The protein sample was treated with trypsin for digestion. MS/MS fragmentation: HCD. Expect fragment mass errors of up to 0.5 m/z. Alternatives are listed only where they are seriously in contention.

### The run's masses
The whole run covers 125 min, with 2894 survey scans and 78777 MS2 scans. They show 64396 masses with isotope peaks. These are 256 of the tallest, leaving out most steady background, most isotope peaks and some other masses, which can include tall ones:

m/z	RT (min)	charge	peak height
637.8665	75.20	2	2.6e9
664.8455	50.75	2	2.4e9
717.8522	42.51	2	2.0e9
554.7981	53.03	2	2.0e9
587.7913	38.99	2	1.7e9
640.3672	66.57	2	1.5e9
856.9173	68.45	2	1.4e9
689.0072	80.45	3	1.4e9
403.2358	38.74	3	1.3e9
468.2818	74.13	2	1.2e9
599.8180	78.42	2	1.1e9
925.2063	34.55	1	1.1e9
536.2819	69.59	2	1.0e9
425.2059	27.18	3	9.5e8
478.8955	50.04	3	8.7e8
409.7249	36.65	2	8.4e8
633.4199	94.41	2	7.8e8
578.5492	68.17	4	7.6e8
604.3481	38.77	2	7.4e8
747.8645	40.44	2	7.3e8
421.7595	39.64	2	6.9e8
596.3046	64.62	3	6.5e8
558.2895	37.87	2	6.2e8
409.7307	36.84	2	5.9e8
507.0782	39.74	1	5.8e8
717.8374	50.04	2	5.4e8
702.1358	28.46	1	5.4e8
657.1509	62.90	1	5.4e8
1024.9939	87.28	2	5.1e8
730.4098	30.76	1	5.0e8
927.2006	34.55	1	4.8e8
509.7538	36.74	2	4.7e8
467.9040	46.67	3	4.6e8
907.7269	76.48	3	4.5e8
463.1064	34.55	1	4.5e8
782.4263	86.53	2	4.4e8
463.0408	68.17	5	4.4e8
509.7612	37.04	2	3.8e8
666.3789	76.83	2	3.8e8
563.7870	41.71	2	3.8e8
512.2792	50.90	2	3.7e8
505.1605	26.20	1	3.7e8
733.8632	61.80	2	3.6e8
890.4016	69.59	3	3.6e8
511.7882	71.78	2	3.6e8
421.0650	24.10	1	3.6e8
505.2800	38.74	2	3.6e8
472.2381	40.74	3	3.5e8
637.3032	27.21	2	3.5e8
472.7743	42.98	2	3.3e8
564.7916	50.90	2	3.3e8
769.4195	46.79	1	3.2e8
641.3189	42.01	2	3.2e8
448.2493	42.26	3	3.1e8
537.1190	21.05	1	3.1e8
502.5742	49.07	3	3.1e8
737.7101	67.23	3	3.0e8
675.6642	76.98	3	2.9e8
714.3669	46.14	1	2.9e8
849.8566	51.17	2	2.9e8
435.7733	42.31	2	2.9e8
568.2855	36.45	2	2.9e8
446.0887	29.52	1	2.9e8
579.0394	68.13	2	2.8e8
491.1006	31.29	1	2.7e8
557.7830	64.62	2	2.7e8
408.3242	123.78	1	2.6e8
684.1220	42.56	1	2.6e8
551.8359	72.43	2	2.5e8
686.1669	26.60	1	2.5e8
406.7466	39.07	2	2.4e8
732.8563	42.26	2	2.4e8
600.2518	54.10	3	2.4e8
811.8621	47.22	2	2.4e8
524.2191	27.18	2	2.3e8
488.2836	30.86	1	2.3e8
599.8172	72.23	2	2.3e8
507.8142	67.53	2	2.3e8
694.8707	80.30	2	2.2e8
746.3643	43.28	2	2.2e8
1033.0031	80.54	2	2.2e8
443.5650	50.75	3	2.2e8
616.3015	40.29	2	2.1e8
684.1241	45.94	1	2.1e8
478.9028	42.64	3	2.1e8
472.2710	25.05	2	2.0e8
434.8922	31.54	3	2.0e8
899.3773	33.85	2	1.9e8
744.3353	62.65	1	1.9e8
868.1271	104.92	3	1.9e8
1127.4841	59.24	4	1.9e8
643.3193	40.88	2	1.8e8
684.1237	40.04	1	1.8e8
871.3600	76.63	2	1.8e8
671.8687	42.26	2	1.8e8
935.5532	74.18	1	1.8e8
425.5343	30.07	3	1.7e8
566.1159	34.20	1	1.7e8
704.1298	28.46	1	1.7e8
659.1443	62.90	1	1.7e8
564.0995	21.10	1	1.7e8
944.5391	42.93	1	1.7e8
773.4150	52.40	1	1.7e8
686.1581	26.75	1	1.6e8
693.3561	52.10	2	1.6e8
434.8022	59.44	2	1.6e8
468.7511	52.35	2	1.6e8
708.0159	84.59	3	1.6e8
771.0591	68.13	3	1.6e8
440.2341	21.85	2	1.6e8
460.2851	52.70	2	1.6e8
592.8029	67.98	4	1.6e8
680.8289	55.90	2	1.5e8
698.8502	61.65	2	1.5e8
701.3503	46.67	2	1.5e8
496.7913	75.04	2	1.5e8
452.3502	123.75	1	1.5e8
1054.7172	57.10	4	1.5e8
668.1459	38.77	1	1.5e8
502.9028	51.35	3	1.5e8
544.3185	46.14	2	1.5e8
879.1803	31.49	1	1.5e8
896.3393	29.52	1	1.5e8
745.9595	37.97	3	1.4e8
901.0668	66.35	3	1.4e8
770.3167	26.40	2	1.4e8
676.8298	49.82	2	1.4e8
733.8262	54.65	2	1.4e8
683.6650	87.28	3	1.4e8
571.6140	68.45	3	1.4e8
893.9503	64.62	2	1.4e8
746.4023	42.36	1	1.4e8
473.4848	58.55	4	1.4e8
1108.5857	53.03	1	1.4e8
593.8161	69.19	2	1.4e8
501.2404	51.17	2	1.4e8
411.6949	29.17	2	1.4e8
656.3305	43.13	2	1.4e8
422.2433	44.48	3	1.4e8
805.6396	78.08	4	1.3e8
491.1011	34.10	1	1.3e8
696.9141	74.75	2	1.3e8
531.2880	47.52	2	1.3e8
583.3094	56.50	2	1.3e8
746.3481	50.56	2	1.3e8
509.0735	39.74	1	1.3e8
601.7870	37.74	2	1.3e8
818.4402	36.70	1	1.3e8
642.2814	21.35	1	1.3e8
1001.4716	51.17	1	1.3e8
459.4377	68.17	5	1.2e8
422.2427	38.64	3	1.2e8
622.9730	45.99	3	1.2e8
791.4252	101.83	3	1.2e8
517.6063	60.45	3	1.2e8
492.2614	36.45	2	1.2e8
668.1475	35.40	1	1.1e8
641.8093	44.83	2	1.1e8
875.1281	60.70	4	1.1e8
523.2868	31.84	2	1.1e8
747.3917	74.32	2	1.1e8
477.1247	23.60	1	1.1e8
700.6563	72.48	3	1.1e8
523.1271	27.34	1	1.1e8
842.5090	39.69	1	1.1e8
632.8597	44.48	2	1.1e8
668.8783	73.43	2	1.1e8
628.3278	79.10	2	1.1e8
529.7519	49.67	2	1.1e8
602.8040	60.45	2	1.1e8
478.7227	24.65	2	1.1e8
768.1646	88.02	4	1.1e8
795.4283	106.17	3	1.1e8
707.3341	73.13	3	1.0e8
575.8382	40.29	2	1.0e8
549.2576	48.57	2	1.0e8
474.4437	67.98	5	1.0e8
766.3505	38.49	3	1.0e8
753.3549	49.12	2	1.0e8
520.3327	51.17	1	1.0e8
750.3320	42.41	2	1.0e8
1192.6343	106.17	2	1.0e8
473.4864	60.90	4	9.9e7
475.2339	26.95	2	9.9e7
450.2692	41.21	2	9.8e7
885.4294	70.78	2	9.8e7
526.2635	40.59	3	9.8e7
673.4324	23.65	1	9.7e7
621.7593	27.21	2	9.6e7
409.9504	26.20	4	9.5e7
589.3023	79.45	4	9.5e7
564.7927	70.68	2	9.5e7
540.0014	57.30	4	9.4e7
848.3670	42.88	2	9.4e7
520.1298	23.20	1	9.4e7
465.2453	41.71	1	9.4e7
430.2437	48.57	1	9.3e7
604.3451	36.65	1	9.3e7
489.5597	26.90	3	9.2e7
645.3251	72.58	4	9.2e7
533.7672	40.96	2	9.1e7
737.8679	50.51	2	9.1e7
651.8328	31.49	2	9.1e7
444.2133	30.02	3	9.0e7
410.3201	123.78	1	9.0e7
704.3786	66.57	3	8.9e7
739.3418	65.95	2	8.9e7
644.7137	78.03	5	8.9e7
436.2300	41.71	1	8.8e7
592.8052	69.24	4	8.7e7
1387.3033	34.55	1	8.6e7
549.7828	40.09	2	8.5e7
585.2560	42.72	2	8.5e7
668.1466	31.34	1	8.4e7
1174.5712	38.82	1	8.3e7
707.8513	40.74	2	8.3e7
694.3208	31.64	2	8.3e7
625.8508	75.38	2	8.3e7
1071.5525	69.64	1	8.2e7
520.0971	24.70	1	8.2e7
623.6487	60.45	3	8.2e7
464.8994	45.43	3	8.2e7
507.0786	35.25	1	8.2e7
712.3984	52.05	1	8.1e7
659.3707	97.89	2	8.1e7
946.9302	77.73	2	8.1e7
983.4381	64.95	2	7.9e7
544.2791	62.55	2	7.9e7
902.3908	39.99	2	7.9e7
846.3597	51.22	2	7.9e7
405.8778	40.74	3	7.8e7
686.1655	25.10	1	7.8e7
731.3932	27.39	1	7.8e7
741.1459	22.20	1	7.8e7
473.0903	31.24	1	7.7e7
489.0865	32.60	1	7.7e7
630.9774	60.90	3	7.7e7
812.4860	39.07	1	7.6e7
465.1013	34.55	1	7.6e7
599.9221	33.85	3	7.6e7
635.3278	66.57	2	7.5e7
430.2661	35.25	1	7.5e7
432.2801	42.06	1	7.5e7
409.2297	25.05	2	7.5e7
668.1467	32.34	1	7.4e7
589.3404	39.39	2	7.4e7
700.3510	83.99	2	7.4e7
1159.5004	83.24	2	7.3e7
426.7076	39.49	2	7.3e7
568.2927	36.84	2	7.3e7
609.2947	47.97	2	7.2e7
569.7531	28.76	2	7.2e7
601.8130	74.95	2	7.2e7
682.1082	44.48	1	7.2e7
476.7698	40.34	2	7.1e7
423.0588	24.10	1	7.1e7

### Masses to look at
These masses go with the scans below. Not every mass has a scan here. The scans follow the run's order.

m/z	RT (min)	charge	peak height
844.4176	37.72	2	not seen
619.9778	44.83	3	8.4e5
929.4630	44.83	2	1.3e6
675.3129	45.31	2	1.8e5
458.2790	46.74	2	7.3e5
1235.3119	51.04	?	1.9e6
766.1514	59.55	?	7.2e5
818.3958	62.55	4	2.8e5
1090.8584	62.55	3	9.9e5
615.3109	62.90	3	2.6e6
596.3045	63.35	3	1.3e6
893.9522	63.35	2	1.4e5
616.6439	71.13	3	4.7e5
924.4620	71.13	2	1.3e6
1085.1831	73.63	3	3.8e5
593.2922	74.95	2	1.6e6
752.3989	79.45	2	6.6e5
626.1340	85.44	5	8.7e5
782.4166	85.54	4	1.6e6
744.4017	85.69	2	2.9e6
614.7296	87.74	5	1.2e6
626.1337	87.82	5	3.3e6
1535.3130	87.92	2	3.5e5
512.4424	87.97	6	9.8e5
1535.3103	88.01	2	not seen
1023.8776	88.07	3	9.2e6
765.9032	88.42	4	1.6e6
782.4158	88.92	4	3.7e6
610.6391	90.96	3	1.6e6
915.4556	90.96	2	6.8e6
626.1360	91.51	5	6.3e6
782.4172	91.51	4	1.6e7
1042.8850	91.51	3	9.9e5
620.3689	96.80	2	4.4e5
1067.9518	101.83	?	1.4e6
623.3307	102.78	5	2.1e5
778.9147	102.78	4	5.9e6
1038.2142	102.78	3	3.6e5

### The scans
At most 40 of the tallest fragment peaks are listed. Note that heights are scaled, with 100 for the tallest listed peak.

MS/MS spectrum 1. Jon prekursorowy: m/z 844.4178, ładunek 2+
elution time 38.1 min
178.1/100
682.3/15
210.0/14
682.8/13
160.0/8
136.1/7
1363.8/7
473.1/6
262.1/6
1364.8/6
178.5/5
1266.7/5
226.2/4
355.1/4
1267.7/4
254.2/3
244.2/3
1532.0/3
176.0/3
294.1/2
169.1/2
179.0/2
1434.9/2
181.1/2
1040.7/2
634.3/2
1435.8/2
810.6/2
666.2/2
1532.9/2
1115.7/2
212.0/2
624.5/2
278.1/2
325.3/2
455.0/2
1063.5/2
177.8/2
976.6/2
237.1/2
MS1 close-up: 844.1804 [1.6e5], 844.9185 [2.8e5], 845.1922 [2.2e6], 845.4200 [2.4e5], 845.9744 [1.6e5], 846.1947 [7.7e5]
Putative peptide: [Carbamidomethyl]-VPAPPETEGESPAPPR (tentative)
What each peak is: 226.2 [a2], 325.3 [b3], 624.5 [y6], 682.3 [y13^2], 810.6 [y8], 1040.7 [y10], 1266.7 [y12], 1267.7 [y12 isotope], 1363.8 [y13], 1364.8 [y13 isotope], 1434.9 [y14], 1435.8 [y14 isotope], 1532.0 [y15], 1532.9 [y15 isotope]

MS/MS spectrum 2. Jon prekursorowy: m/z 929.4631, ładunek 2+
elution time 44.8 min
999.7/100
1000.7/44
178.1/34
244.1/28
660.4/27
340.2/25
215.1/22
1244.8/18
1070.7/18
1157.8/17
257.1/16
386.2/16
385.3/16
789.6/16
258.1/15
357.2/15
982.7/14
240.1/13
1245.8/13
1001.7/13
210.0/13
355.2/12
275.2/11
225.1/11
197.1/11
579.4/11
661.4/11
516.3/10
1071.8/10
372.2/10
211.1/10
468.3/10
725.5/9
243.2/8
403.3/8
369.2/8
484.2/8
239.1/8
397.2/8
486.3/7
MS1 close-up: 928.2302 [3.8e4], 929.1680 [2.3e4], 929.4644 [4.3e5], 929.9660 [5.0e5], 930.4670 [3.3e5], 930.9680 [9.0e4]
Putative peptide: EIDQQSSAPLEGSLQQK (confident)
What each peak is: 215.1 [a2], 243.2 [b2], 275.2 [y2], 340.2 [b3-18], 385.3 [y3-18], 403.3 [y3], 468.3 [b4-18], 486.3 [b4], 516.3 [y4], 579.4 [y11^2], 660.4 [y6], 661.4 [y6 isotope], 789.6 [y7], 982.7 [y9-17], 999.7 [y9], 1000.7 [y9 isotope], 1070.7 [y10], 1071.8 [y10 isotope], 1157.8 [y11], 1244.8 [y12], 1245.8 [y12 isotope]

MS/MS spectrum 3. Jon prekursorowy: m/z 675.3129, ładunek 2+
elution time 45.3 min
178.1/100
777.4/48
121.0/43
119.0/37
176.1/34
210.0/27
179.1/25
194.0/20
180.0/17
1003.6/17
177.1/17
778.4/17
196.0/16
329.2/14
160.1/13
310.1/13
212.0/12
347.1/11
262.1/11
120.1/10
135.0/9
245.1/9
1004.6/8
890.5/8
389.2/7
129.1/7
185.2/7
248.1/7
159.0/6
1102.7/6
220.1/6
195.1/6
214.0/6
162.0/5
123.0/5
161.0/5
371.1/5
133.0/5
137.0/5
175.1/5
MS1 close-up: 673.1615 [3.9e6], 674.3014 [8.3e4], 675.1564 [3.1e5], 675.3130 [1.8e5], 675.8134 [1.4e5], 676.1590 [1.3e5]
Putative peptide: C[Carbamidomethyl]SVLLPC[Carbamidomethyl]EESR (confident)
What each peak is: 133.0 [a1], 175.1 [y1], 220.1 [a2], 245.1 [y2-17], 248.1 [b2], 262.1 [y2], 329.2 [b3-18], 347.1 [b3], 389.2 [y6^2], 777.4 [y6], 778.4 [y6 isotope], 890.5 [y7], 1003.6 [y8], 1004.6 [y8 isotope], 1102.7 [y9]

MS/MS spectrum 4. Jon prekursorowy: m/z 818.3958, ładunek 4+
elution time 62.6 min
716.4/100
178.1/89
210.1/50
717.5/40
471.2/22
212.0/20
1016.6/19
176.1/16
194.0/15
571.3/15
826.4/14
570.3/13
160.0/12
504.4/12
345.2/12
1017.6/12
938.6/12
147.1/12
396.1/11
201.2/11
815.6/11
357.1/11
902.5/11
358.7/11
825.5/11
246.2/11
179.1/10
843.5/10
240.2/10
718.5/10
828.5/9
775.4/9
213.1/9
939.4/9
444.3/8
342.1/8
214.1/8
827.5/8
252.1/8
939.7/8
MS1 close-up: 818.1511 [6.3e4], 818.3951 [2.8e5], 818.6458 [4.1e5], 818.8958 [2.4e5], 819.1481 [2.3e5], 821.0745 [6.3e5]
Putative peptide: QKQEEEALGQVTDQVEVNTQNSVPDEEVK (fairly confident)
What each peak is: 147.1 [y1], 240.2 [b2-17], 246.2 [y2], 504.4 [y4], 571.3 [b10^2], 716.4 [y6], 717.5 [y6 isotope], 815.6 [y7], 825.5 [b7-18], 826.4 [b7-17], 827.5 [b7-17 isotope], 843.5 [b7], 902.5 [y8], 938.6 [b8-18], 939.4 [b8-18 isotope], 1016.6 [y9], 1017.6 [y9 isotope]

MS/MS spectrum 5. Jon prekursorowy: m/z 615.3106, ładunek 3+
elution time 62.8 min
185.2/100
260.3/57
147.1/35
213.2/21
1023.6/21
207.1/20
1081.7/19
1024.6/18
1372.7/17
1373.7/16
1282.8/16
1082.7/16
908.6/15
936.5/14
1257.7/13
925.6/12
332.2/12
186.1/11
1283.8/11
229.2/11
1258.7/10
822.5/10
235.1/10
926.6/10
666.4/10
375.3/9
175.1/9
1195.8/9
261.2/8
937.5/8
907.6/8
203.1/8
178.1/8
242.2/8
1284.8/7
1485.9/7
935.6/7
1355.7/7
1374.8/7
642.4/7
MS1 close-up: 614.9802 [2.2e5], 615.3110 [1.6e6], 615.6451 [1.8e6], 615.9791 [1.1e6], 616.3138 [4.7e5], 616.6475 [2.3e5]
Putative peptide: VLNSFSDGVQH[Carbamidomethyl]LDDLK (tentative) / VLNSFSDGVQHLD[Carbamidomethyl]DLK (doubtful)
Localization is not certain.
What each peak is, assuming the first: 147.1 [y1], 185.2 [a2], 213.2 [b2], 242.2 [y2-18], 260.3 [y2], 375.3 [y3], 642.4 [y11^2], 907.6 [y7-18], 908.6 [y7-17], 925.6 [y7], 1081.7 [y9], 1082.7 [y9 isotope]

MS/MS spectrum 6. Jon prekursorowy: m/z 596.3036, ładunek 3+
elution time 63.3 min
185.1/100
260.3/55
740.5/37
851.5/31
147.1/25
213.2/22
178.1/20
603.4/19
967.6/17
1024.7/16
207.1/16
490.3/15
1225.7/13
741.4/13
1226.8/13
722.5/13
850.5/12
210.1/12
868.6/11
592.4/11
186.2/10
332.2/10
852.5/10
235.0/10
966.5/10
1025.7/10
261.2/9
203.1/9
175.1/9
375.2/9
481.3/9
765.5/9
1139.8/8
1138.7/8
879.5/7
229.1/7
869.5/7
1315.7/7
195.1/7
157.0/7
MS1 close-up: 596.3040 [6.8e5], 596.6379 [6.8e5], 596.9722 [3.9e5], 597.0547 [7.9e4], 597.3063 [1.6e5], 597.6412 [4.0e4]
Putative peptide: VLDSFSNGVQHLDDLK (fairly confident)
What each peak is: 147.1 [y1], 185.1 [a2], 213.2 [b2], 260.3 [y2], 375.2 [y3], 490.3 [y4], 603.4 [y5], 740.5 [y6], 741.4 [y6 isotope], 850.5 [y7-18], 851.5 [y7-17], 852.5 [y7-17 isotope], 868.6 [y7], 869.5 [y7 isotope], 967.6 [y8], 1024.7 [y9], 1025.7 [y9 isotope], 1138.7 [y10], 1225.7 [y11]

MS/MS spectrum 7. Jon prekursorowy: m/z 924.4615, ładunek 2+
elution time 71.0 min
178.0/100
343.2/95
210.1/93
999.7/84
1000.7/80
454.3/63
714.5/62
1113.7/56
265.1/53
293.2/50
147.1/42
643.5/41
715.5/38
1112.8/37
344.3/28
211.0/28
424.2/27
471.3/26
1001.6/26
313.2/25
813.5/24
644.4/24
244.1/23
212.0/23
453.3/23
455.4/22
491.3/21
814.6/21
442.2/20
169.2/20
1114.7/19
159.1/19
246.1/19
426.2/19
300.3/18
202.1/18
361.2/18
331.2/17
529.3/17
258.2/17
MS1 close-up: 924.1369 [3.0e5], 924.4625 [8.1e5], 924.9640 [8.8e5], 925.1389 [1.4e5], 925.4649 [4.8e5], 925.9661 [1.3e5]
Putative peptide: YEENSLIWVAGDQPVK (confident)
What each peak is: 147.1 [y1], 159.1 [W immonium], 246.1 [y2], 265.1 [a2], 293.2 [b2], 343.2 [y3], 453.3 [y4-18], 471.3 [y4], 643.5 [y6], 714.5 [y7], 813.5 [y8], 999.7 [y9], 1112.8 [y10]

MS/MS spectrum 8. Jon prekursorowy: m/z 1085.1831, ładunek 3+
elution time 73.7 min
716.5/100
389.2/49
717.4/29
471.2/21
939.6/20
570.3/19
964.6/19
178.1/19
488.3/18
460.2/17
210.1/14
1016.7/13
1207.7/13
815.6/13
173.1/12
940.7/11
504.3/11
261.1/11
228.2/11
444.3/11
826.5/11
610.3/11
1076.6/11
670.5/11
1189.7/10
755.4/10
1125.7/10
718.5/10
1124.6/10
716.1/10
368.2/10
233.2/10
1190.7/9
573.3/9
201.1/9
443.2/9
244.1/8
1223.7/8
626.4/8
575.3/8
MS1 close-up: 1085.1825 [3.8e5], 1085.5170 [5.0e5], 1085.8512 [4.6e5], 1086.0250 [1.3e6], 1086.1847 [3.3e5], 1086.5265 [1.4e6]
Compared with scan 4, the neutral mass is about 17.03 Da lighter. Shared peaks include that scan's y4, y6, y7 and y9. Shifted by that mass: that scan's b7 to 826.5.
Putative peptide: [Gln->pyro-Glu]-QKQEEEALGQVTDQVEVNTQNSVPDEEVK (fairly confident)
What each peak is: 368.2 [b3], 504.3 [y4], 626.4 [b5], 716.5 [y6], 717.4 [y6 isotope], 755.4 [b6], 815.6 [y7], 826.5 [b7], 939.6 [b8], 940.7 [b8 isotope], 1016.7 [y9], 1124.6 [b10], 1223.7 [b11]

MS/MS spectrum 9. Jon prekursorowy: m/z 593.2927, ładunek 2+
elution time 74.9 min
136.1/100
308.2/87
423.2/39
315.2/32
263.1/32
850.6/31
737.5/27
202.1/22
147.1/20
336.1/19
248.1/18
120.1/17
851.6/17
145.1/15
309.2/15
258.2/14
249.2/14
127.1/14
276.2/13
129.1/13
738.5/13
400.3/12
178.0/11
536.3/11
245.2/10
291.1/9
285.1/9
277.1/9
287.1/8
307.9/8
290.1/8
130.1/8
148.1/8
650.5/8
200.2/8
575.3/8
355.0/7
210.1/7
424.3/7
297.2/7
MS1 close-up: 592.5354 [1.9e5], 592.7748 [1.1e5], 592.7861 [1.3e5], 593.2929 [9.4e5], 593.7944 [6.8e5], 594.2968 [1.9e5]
Putative peptide: [Carbamidomethyl]-DYLSNIFEK (tentative) / D[Carbamidomethyl]YLSNIFEK (doubtful)
Localization is not certain.
What each peak is, assuming the first: 120.1 [F immonium], 129.1 [y1-18], 136.1 [Y immonium], 145.1 [a1], 147.1 [y1], 258.2 [y2-18], 276.2 [y2], 308.2 [a2], 336.1 [b2], 423.2 [y3], 424.3 [y3 isotope], 536.3 [y4], 737.5 [y6], 738.5 [y6 isotope], 850.6 [y7], 851.6 [y7 isotope]

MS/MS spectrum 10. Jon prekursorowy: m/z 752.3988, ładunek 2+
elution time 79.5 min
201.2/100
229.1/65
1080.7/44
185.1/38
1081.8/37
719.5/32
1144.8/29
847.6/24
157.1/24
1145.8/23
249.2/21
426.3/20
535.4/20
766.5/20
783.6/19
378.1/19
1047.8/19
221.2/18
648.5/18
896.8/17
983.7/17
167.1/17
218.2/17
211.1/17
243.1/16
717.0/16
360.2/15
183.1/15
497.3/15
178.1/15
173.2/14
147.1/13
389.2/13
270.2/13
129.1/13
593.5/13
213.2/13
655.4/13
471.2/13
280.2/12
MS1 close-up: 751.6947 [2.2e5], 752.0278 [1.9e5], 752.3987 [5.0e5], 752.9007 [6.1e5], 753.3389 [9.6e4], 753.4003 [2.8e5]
Putative peptide: EVMPSIQALGM[Oxidation]LAK (confident)
What each peak is: 129.1 [y1-18], 147.1 [y1], 201.2 [a2], 211.1 [b2-18], 218.2 [y2], 229.1 [b2], 360.2 [b3], 535.4 [y5], 648.5 [y6], 719.5 [y7], 847.6 [y8], 1047.8 [y10], 1144.8 [y11], 1145.8 [y11 isotope]

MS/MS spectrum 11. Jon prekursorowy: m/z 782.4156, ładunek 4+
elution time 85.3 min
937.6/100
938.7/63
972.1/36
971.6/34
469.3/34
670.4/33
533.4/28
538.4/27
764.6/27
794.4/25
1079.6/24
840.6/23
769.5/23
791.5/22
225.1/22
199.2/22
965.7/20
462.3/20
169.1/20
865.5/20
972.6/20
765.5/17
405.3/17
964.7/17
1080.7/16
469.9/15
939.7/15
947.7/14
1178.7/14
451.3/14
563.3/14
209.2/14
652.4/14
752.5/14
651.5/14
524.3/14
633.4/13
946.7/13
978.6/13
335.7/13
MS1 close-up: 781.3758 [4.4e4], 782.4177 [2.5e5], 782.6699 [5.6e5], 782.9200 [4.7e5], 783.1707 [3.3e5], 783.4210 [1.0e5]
Putative peptide: LLSHSLLVTLAC[Carbamidomethyl]H[Carbamidomethyl]LPNDFTPAVHASLDK (doubtful) / LLSHSLLVTLAC[Carbamidomethyl]HLPND[Carbamidomethyl]FTPAVHASLDK (doubtful)
Localization is not certain.
What each peak is, assuming the first: 199.2 [a2], 209.2 [b2-18], 335.7 [y6^2], 451.3 [b4], 462.3 [y4], 469.3 [y9^2], 533.4 [y5], 538.4 [b5], 633.4 [b6-18], 651.5 [b6], 652.4 [y6-18], 670.4 [y6], 764.6 [b7], 765.5 [b7 isotope], 769.5 [y7], 840.6 [y8], 937.6 [y9], 938.7 [y9 isotope], 946.7 [b9-18], 964.7 [b9], 971.6 [b17^2]

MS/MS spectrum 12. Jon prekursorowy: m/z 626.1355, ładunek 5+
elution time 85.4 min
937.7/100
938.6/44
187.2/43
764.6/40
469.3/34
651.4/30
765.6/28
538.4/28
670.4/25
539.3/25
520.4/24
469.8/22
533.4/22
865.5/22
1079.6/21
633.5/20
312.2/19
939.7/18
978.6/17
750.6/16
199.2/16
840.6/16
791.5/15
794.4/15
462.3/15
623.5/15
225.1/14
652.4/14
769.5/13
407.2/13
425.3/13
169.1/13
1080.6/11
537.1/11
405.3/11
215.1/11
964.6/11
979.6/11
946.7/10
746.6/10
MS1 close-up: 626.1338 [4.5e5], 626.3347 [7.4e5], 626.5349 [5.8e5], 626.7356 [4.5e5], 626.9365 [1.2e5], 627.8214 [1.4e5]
Putative peptide: LLSHSLLVTLAC[Carbamidomethyl]H[Carbamidomethyl]LPNDFTPAVHASLDK (doubtful) / LLSHSLLVTLAC[Carbamidomethyl]HLPND[Carbamidomethyl]FTPAVHASLDK (doubtful)
Localization is not certain.
What each peak is, assuming the first: 199.2 [a2], 462.3 [y4], 469.3 [y9^2], 520.4 [b5-18], 533.4 [y5], 538.4 [b5], 623.5 [a6], 633.5 [b6-18], 651.4 [b6], 670.4 [y6], 746.6 [b7-18], 764.6 [b7], 769.5 [y7], 840.6 [y8], 937.7 [y9], 938.6 [y9 isotope], 946.7 [b9-18], 964.6 [b9]

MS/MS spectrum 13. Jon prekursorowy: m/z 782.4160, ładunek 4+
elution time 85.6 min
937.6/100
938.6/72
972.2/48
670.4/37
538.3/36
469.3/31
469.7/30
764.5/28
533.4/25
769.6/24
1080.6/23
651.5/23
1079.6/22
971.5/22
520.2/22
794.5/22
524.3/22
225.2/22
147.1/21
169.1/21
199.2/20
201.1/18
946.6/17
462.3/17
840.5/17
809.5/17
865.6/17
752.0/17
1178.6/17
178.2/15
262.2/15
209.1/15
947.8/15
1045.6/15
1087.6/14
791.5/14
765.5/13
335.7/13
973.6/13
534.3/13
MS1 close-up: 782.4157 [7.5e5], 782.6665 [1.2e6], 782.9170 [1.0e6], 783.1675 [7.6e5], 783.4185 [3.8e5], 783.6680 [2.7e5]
Putative peptide: LLSHSLLVTLAC[Carbamidomethyl]H[Carbamidomethyl]LPNDFTPAVHASLDK (tentative) / LLSHSLLVTLAC[Carbamidomethyl]HLPND[Carbamidomethyl]FTPAVHASLDK (doubtful)
Localization is not certain.
What each peak is, assuming the first: 147.1 [y1], 199.2 [a2], 262.2 [y2], 335.7 [y6^2], 462.3 [y4], 469.3 [y9^2], 533.4 [y5], 538.3 [b5], 651.5 [b6], 670.4 [y6], 752.0 [b13^2], 764.5 [b7], 765.5 [b7 isotope], 769.6 [y7], 840.5 [y8], 865.6 [b23^3], 937.6 [y9], 938.6 [y9 isotope], 946.6 [b9-18], 971.5 [b17^2]

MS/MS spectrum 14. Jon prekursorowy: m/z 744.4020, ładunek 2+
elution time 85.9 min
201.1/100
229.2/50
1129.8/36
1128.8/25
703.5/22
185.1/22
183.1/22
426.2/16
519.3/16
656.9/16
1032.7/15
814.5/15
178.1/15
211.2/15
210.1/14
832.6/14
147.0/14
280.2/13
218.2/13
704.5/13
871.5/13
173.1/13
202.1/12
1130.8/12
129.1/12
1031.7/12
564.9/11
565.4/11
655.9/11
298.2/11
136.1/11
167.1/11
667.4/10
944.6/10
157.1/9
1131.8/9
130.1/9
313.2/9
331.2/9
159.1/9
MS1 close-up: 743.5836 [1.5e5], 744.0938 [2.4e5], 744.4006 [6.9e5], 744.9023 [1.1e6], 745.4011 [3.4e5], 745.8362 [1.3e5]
Relative to scan 10, this peptide measures about 15.99 Da lighter. The peaks in common include that scan's b2, y1 and y2. Moved by the same mass: that scan's y5 to 519.3, y7 to 703.5, y10 to 1031.7, y11 to 1128.8.
Putative peptide: EVMPSIQALGMLAK (confident)
What each peak is: 129.1 [y1-18], 147.0 [y1], 201.1 [a2], 211.2 [b2-18], 218.2 [y2], 229.2 [b2], 313.2 [y3-18], 331.2 [y3], 519.3 [y5], 564.9 [y11^2], 703.5 [y7], 704.5 [y7 isotope], 944.6 [y9], 1031.7 [y10], 1128.8 [y11]

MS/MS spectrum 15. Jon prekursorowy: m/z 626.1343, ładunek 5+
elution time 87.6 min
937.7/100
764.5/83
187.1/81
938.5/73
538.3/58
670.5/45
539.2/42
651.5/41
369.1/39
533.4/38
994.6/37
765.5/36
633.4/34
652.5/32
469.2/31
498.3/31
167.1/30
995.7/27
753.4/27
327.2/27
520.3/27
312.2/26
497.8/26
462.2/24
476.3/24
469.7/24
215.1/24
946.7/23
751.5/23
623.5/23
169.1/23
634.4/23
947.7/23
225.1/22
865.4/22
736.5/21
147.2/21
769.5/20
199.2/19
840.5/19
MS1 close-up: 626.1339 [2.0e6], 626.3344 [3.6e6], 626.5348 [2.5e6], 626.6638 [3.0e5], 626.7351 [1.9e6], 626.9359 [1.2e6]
Putative peptide: LLSHSLLVTLAC[Carbamidomethyl]H[Carbamidomethyl]LPNDFTPAVHASLDK (doubtful) / LLSHSLLVTLAC[Carbamidomethyl]HLPND[Carbamidomethyl]FTPAVHASLDK (doubtful)
Localization is not certain.
What each peak is, assuming the first: 147.2 [y1], 199.2 [a2], 462.2 [y4], 520.3 [b5-18], 533.4 [y5], 538.3 [b5], 623.5 [a6], 633.4 [b6-18], 651.5 [b6], 670.5 [y6], 736.5 [a7], 751.5 [y7-18], 764.5 [b7], 765.5 [b7 isotope], 769.5 [y7], 840.5 [y8], 937.7 [y9], 938.5 [y9 isotope], 946.7 [b9-18], 994.6 [b27^3]

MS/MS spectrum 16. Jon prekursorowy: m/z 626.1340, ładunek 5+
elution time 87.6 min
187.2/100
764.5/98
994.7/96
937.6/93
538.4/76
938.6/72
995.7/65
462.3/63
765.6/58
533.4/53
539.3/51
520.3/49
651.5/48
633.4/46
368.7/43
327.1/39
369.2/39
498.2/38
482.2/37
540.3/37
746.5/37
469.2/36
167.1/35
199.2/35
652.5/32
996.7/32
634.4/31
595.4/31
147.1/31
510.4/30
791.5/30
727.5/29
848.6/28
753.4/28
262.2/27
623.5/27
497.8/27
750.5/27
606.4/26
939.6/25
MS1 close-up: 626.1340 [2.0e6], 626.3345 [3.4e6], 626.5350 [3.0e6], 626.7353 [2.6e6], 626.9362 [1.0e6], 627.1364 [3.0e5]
Putative peptide: no confident match

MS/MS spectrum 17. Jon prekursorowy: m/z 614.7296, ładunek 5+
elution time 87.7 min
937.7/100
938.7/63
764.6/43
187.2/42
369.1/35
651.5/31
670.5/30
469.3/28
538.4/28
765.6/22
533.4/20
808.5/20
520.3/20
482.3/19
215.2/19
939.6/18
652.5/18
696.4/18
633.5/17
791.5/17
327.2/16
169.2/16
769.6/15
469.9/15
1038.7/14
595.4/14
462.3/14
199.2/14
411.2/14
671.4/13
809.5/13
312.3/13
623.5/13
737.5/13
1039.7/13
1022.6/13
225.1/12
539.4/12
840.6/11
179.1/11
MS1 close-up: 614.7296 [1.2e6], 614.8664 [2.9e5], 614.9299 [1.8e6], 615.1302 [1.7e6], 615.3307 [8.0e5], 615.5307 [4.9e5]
Putative peptide: LLSHSLLVTLAC[Carbamidomethyl]HLPNDFTPAVHASLDK (fairly confident)
What each peak is: 199.2 [a2], 462.3 [y4], 469.3 [y9^2], 533.4 [y5], 538.4 [b5], 539.4 [b5 isotope], 633.5 [b6-18], 651.5 [b6], 670.5 [y6], 671.4 [y6 isotope], 764.6 [b7], 765.6 [b7 isotope], 769.6 [y7], 840.6 [y8], 937.7 [y9], 938.7 [y9 isotope], 1038.7 [y10]

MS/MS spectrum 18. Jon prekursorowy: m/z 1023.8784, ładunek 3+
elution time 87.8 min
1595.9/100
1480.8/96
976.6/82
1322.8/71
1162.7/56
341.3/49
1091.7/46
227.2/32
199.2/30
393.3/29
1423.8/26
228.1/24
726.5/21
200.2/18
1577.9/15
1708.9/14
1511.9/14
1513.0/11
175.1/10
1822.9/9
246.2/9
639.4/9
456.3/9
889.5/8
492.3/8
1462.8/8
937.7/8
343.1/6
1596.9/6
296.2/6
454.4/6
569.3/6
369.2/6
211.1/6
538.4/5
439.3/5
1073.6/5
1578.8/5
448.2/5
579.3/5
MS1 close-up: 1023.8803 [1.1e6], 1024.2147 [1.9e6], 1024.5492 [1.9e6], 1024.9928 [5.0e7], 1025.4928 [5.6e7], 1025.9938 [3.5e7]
Putative peptide: LLSHSLLVTLAC[Carbamidomethyl]HLPNDFTPAVHASLDK (tentative)
What each peak is: 199.2 [a2], 227.2 [b2], 296.2 [b3-18], 538.4 [b5], 937.7 [y9], 1511.9 [y14], 1513.0 [y14 isotope]

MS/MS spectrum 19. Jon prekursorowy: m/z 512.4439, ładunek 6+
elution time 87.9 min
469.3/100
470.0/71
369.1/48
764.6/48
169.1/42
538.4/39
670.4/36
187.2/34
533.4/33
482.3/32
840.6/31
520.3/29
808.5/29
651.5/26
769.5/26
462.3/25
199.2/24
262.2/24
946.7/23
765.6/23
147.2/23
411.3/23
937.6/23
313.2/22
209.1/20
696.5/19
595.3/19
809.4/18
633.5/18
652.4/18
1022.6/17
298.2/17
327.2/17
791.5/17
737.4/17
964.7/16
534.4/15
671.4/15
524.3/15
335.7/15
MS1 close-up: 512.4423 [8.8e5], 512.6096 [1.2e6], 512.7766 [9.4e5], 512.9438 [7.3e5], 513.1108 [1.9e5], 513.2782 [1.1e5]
Same neutral mass as scan 17, at another charge and at about the same time. Shared peaks include scan 17's b7, y4, y5, y6, y7, y8, y9 and y9^2.
Putative peptide: LLSHSLLVTLAC[Carbamidomethyl]HLPNDFTPAVHASLDK (fairly confident)
What each peak is: 147.2 [y1], 199.2 [a2], 262.2 [y2], 335.7 [y6^2], 462.3 [y4], 469.3 [y9^2], 533.4 [y5], 534.4 [y5 isotope], 538.4 [b5], 633.5 [b6-18], 651.5 [b6], 670.4 [y6], 671.4 [y6 isotope], 764.6 [b7], 765.6 [b7 isotope], 769.5 [y7], 840.6 [y8], 937.6 [y9], 946.7 [b9-18], 964.7 [b9]

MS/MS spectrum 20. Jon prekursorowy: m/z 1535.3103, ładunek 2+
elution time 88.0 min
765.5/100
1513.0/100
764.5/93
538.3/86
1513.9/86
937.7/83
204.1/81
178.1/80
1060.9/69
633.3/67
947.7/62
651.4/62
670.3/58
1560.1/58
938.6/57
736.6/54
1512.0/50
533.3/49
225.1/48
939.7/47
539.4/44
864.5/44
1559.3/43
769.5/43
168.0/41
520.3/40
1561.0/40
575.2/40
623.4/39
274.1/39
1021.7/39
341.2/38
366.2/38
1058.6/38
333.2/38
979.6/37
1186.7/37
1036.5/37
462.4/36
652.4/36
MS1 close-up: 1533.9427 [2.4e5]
The same neutral mass as scan 17, at another charge and at about the same time. Shared peaks include scan 17's b5, b6, b7, y4, y5, y6, y7 and y9.
Putative peptide: LLSHSLLVTLAC[Carbamidomethyl]HLPNDFTPAVHASLDK (fairly confident)
What each peak is: 462.4 [y4], 520.3 [b5-18], 533.3 [y5], 538.3 [b5], 623.4 [a6], 633.3 [b6-18], 651.4 [b6], 670.3 [y6], 764.5 [b7], 769.5 [y7], 937.7 [y9], 938.6 [y9 isotope], 1512.0 [y14]

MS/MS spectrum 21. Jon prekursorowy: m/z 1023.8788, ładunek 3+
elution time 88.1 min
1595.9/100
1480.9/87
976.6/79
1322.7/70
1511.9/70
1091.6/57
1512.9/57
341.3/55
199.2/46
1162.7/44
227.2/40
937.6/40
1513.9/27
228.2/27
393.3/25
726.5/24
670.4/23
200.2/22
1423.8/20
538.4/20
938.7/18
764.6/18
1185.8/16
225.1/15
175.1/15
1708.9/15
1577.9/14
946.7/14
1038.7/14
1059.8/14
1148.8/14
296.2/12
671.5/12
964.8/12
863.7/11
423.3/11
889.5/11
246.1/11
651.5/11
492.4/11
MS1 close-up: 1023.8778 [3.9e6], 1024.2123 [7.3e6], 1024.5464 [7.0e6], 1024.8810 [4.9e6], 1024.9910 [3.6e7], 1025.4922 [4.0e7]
Same neutral mass as scan 17, at another charge and at about the same time. Recurring here: that scan's b5, b6, b7, y6, y9 and y10.
Putative peptide: LLSHSLLVTLAC[Carbamidomethyl]HLPNDFTPAVHASLDK (fairly confident)
What each peak is: 199.2 [a2], 227.2 [b2], 296.2 [b3-18], 423.3 [a4 or b8-18^2], 538.4 [b5], 651.5 [b6], 670.4 [y6], 671.5 [y6 isotope], 764.6 [b7], 863.7 [b8], 937.6 [y9], 938.7 [y9 isotope], 946.7 [b9-18], 964.8 [b9], 1038.7 [y10], 1059.8 [b10-18], 1148.8 [b11], 1185.8 [y11], 1511.9 [y14], 1512.9 [y14 isotope]

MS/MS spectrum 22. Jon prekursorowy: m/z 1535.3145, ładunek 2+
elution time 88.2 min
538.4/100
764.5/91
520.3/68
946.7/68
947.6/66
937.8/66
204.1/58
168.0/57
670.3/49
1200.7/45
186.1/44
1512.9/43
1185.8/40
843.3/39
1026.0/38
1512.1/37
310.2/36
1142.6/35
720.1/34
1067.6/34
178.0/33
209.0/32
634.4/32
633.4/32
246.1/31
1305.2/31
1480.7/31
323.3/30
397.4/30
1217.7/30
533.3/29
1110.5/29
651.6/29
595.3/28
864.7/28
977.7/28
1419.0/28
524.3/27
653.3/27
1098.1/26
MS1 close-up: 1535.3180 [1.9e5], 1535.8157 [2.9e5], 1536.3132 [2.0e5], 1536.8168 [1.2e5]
Same neutral mass as scan 21, at another charge and at about the same time. The peaks in common include that scan's b5, b6, b7, y6, y9, y11 and y14.
Putative peptide: LLSHSLLVTLAC[Carbamidomethyl]HLPNDFTPAVHASLDK (fairly confident)
What each peak is: 520.3 [b5-18], 533.3 [y5], 538.4 [b5], 633.4 [b6-18], 651.6 [b6], 653.3 [y6-17], 670.3 [y6], 764.5 [b7], 937.8 [y9], 946.7 [b9-18], 1185.8 [y11], 1200.7 [b22^2], 1512.1 [y14]

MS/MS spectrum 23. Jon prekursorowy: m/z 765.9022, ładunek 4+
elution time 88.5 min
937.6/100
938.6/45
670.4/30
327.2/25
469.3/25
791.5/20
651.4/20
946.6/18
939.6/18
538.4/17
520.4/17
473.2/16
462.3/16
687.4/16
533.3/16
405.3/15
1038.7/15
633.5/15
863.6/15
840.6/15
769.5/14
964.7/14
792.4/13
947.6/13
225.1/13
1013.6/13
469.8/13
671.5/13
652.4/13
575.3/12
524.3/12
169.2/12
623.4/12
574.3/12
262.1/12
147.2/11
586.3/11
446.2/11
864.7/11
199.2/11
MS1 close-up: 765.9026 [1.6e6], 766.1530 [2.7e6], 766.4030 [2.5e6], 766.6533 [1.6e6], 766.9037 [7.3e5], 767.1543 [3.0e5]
Relative to scan 20, the neutral mass is about 9.03 Da lighter. Recurring here: scan 20's b5, b6, y4, y5, y6, y7 and y9.
Putative peptide: LLSHSLLVTLAC[Trioxidation]HLPNDFTPAVHASLDK (leaning)
What each peak is: 147.2 [y1], 199.2 [a2], 262.1 [y2], 462.3 [y4], 520.4 [b5-18], 533.3 [y5], 538.4 [b5], 623.4 [a6], 633.5 [b6-18], 651.4 [b6], 670.4 [y6], 671.5 [y6 isotope], 769.5 [y7], 840.6 [y8], 863.6 [b8], 937.6 [y9], 946.6 [b9-18], 947.6 [b9-18 isotope], 964.7 [b9], 1038.7 [y10]

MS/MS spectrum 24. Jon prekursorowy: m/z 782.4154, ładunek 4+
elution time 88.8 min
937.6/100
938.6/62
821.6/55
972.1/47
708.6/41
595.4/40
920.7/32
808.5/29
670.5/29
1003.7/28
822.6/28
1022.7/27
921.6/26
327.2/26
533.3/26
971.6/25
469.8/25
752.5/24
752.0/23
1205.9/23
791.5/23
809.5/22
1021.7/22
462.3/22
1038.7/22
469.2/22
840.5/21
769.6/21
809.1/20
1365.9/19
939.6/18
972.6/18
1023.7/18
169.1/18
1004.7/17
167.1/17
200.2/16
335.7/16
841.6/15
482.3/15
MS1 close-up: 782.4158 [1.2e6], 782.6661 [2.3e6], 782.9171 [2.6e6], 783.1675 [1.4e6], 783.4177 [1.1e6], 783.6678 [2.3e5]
Putative peptide: not identified

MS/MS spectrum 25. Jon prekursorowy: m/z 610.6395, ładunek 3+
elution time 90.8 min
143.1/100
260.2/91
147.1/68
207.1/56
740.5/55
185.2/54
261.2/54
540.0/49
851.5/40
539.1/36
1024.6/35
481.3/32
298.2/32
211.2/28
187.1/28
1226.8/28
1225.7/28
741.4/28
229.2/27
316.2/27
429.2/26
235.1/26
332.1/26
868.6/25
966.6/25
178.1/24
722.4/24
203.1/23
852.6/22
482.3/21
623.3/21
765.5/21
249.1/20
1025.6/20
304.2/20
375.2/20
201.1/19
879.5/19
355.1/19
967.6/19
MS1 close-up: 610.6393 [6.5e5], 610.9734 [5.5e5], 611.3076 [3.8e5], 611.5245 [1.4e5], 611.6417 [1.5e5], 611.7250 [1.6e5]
Putative peptide: [Carbamyl]-VLNSFSDGVQHLDDLK (fairly confident)
What each peak is: 143.1 [b1], 147.1 [y1], 229.2 [b4^2], 260.2 [y2], 375.2 [y3], 429.2 [a4], 740.5 [y6], 741.4 [y6 isotope], 851.5 [y7-17], 852.6 [y7-17 isotope], 868.6 [y7], 1024.6 [y9], 1025.6 [y9 isotope], 1226.8 [y11]

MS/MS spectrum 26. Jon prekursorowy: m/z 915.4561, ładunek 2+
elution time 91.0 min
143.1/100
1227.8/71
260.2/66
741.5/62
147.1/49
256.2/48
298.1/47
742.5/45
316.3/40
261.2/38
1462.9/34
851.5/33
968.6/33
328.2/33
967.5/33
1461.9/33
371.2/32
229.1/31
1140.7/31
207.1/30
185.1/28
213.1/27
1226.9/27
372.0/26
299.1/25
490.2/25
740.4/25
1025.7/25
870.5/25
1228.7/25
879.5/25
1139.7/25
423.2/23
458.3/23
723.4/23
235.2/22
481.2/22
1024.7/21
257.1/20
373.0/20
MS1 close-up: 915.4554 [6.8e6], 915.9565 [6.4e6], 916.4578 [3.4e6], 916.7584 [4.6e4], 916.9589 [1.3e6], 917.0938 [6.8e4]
Same neutral mass as scan 25, in a different charge state and at about the same time. The peaks in common include scan 25's b1, y1, y2, y6 and y9.
Putative peptide: [Carbamyl]-VLNSFSDGVQHLDDLK (fairly confident)
What each peak is: 143.1 [b1], 147.1 [y1], 256.2 [b2], 260.2 [y2], 490.2 [y4], 723.4 [y6-17], 740.4 [y6], 851.5 [y7-17], 967.5 [y8], 1024.7 [y9], 1139.7 [y10]

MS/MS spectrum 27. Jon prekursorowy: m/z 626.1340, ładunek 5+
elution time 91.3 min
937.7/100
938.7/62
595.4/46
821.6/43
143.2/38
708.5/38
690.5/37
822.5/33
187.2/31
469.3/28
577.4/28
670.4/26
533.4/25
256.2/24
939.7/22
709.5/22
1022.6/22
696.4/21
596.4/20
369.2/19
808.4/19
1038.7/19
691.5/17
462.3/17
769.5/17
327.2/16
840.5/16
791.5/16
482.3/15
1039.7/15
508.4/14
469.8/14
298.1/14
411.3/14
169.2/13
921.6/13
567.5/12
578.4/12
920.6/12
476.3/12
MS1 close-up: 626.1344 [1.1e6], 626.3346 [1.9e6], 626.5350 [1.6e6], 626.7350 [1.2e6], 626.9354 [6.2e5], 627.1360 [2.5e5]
Relative to scan 19, this peptide measures about 57.01 Da heavier. Shared peaks include that scan's y4, y5, y6, y7, y8, y9 and y9^2. Moved by the same mass: that scan's b5 to 595.4, b6 to 708.5, b7 to 821.6.
Putative peptide: [Carbamidomethyl]-LLSHSLLVTLAC[Carbamidomethyl]HLPNDFTPAVHASLDK (leaning)
What each peak is: 143.2 [a1], 411.3 [b7^2], 462.3 [y4], 469.3 [y9^2], 508.4 [b4], 533.4 [y5], 577.4 [b5-18], 578.4 [b5-18 isotope], 595.4 [b5], 596.4 [b5 isotope], 670.4 [y6], 690.5 [b6-18], 691.5 [b6-18 isotope], 708.5 [b6], 709.5 [b6 isotope], 769.5 [y7], 808.4 [b14^2], 821.6 [b7], 840.5 [y8], 920.6 [b8], 937.7 [y9], 938.7 [y9 isotope], 1038.7 [y10], 1039.7 [y10 isotope]

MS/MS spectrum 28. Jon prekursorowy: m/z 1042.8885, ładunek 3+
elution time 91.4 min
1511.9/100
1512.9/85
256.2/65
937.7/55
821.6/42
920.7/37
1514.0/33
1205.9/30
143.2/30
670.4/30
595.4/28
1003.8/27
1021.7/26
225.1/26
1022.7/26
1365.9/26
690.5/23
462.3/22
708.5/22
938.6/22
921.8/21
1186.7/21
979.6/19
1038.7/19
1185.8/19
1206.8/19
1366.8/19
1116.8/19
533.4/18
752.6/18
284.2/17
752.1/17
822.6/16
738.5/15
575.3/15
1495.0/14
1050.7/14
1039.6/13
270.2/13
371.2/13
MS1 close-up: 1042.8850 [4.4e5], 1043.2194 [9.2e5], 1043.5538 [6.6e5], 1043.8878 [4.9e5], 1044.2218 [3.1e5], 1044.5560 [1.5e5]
Relative to scan 19, this peptide measures about 57.02 Da heavier. The peaks in common include scan 19's y4, y5, y6 and y9. Moved by the same mass: scan 19's b5 to 595.4, b6 to 708.5, b7 to 821.6, b9 to 1021.7.
Putative peptide: [Carbamidomethyl]-LLSHSLLVTLAC[Carbamidomethyl]HLPNDFTPAVHASLDK (leaning)
What each peak is: 143.2 [a1], 256.2 [a2], 284.2 [b2], 371.2 [b3], 462.3 [y4], 533.4 [y5], 595.4 [b5], 670.4 [y6], 690.5 [b6-18], 708.5 [b6], 752.1 [b13^2], 821.6 [b7], 920.7 [b8], 921.8 [b8 isotope], 937.7 [y9], 938.6 [y9 isotope], 1003.8 [b9-18], 1021.7 [b9], 1038.7 [y10], 1039.6 [y10 isotope], 1116.8 [b10-18], 1185.8 [y11], 1205.9 [b11], 1206.8 [b11 isotope], 1365.9 [b12], 1366.8 [b12 isotope], 1511.9 [y14], 1512.9 [y14 isotope]

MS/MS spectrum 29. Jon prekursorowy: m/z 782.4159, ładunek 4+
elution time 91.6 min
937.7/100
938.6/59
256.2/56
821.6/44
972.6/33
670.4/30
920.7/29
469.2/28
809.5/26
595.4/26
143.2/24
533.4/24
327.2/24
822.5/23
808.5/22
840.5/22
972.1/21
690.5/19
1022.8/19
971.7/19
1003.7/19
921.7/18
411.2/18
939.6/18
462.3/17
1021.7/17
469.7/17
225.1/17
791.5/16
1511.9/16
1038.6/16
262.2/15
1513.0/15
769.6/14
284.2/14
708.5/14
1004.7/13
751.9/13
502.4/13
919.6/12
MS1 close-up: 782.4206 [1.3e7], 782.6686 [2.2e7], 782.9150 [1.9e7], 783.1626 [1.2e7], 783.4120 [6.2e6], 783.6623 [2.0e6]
Against scan 19, the neutral mass is about 57.01 Da heavier. Recurring here: that scan's y2, y4, y5, y6, y7, y8 and y9. Shifted by that mass: scan 19's b5 to 595.4, b6 to 708.5, b7 to 821.6, b9 to 1021.7.
Putative peptide: [Carbamidomethyl]-LLSHSLLVTLAC[Carbamidomethyl]HLPNDFTPAVHASLDK (leaning)
What each peak is: 143.2 [a1], 256.2 [a2], 262.2 [y2], 284.2 [b2], 411.2 [b7^2], 462.3 [y4], 533.4 [y5], 595.4 [b5], 670.4 [y6], 690.5 [b6-18], 708.5 [b6], 751.9 [b13^2], 769.6 [y7], 808.5 [b14^2], 821.6 [b7], 840.5 [y8], 919.6 [y25^3 or y9-18], 920.7 [b8], 921.7 [b8 isotope], 937.7 [y9], 938.6 [y9 isotope], 971.7 [b17^2], 1003.7 [b9-18], 1004.7 [b9-18 isotope], 1021.7 [b9], 1038.6 [y10], 1511.9 [y14], 1513.0 [y14 isotope]

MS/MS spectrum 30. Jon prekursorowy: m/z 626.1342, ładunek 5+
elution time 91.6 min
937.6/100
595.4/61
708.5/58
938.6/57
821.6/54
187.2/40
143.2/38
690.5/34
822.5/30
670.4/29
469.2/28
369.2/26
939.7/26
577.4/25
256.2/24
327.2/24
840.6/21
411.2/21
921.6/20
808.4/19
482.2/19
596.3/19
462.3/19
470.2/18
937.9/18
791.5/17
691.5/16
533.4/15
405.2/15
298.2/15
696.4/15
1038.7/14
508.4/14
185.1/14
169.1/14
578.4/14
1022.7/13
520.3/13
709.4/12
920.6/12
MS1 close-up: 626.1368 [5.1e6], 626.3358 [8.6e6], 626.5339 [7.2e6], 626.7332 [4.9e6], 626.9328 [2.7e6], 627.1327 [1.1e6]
Putative peptide: [Carbamidomethyl]-LLSHSLLVTLAC[Carbamidomethyl]HLPNDFTPAVHASLDK (doubtful)
What each peak is: 143.2 [a1], 256.2 [a2], 298.2 [b5^2], 411.2 [b7^2], 462.3 [y4], 508.4 [b4], 533.4 [y5], 577.4 [b5-18], 595.4 [b5], 596.3 [b5 isotope], 670.4 [y6], 690.5 [b6-18], 691.5 [b6-18 isotope], 708.5 [b6], 709.4 [b6 isotope], 808.4 [b14^2], 821.6 [b7], 822.5 [b7 isotope], 840.6 [y8], 920.6 [b8], 937.6 [y9], 1038.7 [y10]

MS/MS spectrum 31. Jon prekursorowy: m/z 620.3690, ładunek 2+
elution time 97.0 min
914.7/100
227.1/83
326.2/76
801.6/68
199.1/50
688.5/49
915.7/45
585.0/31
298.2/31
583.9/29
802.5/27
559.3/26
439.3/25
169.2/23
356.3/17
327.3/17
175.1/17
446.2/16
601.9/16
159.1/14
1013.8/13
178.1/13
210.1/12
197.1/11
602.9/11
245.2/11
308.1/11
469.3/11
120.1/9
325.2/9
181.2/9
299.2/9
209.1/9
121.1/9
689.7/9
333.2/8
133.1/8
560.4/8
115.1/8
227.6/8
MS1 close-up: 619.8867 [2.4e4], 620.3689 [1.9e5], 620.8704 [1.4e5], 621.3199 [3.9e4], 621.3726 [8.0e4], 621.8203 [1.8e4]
Putative peptide: unknown

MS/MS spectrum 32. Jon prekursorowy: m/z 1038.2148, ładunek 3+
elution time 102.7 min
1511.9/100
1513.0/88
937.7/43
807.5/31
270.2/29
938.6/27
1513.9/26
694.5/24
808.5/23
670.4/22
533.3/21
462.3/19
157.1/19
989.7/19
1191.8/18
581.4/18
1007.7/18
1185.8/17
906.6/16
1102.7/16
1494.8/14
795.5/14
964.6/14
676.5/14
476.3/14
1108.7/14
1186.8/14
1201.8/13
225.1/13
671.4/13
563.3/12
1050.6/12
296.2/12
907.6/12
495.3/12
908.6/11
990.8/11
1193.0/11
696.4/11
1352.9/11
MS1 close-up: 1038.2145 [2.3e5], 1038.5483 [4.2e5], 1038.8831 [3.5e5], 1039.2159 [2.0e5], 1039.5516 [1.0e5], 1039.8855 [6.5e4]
Compared with scan 19, the neutral mass is about 43.00 Da heavier. The peaks in common include that scan's y4, y5, y6 and y9. Moved by the same mass: that scan's b5 to 581.4, b6 to 694.5, b7 to 807.5, b9 to 1007.7.
Putative peptide: [Carbamyl]-LLSHSLLVTLAC[Carbamidomethyl]HLPNDFTPAVHASLDK (fairly confident)
What each peak is: 157.1 [b1], 270.2 [b2], 462.3 [y4], 476.3 [b4-18], 533.3 [y5], 563.3 [b5-18], 581.4 [b5], 670.4 [y6], 671.4 [y6 isotope], 676.5 [b6-18 or b12^2], 694.5 [b6], 807.5 [b7], 906.6 [b8], 937.7 [y9], 938.6 [y9 isotope], 964.6 [b17^2], 989.7 [b9-18 or b27^3], 1007.7 [b9], 1102.7 [b10-18], 1185.8 [y11], 1186.8 [y11 isotope], 1191.8 [b11], 1193.0 [b11 isotope], 1511.9 [y14], 1513.0 [y14 isotope]

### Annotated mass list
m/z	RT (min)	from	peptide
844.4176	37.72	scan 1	[Carbamidomethyl]-VPAPPETEGESPAPPR (only a guess)
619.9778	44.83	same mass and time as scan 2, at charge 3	EIDQQSSAPLEGSLQQK
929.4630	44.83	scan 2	EIDQQSSAPLEGSLQQK
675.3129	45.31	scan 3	C[Carbamidomethyl]SVLLPC[Carbamidomethyl]EESR
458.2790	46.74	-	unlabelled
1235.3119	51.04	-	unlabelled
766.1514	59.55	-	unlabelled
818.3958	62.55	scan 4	QKQEEEALGQVTDQVEVNTQNSVPDEEVK
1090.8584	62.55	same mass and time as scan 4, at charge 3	QKQEEEALGQVTDQVEVNTQNSVPDEEVK
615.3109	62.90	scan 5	VLNSFSDGVQH[Carbamidomethyl]LDDLK (uncertain)
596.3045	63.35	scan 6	VLDSFSNGVQHLDDLK
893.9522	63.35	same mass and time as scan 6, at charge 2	VLDSFSNGVQHLDDLK
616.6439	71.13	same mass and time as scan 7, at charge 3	YEENSLIWVAGDQPVK
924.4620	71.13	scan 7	YEENSLIWVAGDQPVK
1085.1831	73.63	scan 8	[Gln->pyro-Glu]-QKQEEEALGQVTDQVEVNTQNSVPDEEVK
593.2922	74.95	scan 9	[Carbamidomethyl]-DYLSNIFEK (uncertain)
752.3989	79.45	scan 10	EVMPSIQALGM[Oxidation]LAK
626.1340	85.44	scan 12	LLSHSLLVTLAC[Carbamidomethyl]H[Carbamidomethyl]LPNDFTPAVHASLDK (only a guess)
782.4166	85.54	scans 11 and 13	LLSHSLLVTLAC[Carbamidomethyl]H[Carbamidomethyl]LPNDFTPAVHASLDK (uncertain)
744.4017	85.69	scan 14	EVMPSIQALGMLAK
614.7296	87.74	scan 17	LLSHSLLVTLAC[Carbamidomethyl]HLPNDFTPAVHASLDK
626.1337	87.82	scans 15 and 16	LLSHSLLVTLAC[Carbamidomethyl]H[Carbamidomethyl]LPNDFTPAVHASLDK (only a guess)
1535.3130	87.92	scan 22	LLSHSLLVTLAC[Carbamidomethyl]HLPNDFTPAVHASLDK
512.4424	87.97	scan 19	LLSHSLLVTLAC[Carbamidomethyl]HLPNDFTPAVHASLDK
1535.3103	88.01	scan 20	LLSHSLLVTLAC[Carbamidomethyl]HLPNDFTPAVHASLDK
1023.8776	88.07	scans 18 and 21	LLSHSLLVTLAC[Carbamidomethyl]HLPNDFTPAVHASLDK
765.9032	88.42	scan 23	LLSHSLLVTLAC[Trioxidation]HLPNDFTPAVHASLDK (uncertain)
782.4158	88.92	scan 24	unlabelled
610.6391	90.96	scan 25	[Carbamyl]-VLNSFSDGVQHLDDLK
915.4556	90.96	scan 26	[Carbamyl]-VLNSFSDGVQHLDDLK
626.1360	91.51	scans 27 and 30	[Carbamidomethyl]-LLSHSLLVTLAC[Carbamidomethyl]HLPNDFTPAVHASLDK (uncertain)
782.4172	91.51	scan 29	[Carbamidomethyl]-LLSHSLLVTLAC[Carbamidomethyl]HLPNDFTPAVHASLDK (uncertain)
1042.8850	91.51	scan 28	[Carbamidomethyl]-LLSHSLLVTLAC[Carbamidomethyl]HLPNDFTPAVHASLDK (uncertain)
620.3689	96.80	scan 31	unlabelled
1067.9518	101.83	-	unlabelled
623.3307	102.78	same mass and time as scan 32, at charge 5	[Carbamyl]-LLSHSLLVTLAC[Carbamidomethyl]HLPNDFTPAVHASLDK
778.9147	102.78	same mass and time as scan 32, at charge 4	[Carbamyl]-LLSHSLLVTLAC[Carbamidomethyl]HLPNDFTPAVHASLDK
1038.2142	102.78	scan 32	[Carbamyl]-LLSHSLLVTLAC[Carbamidomethyl]HLPNDFTPAVHASLDK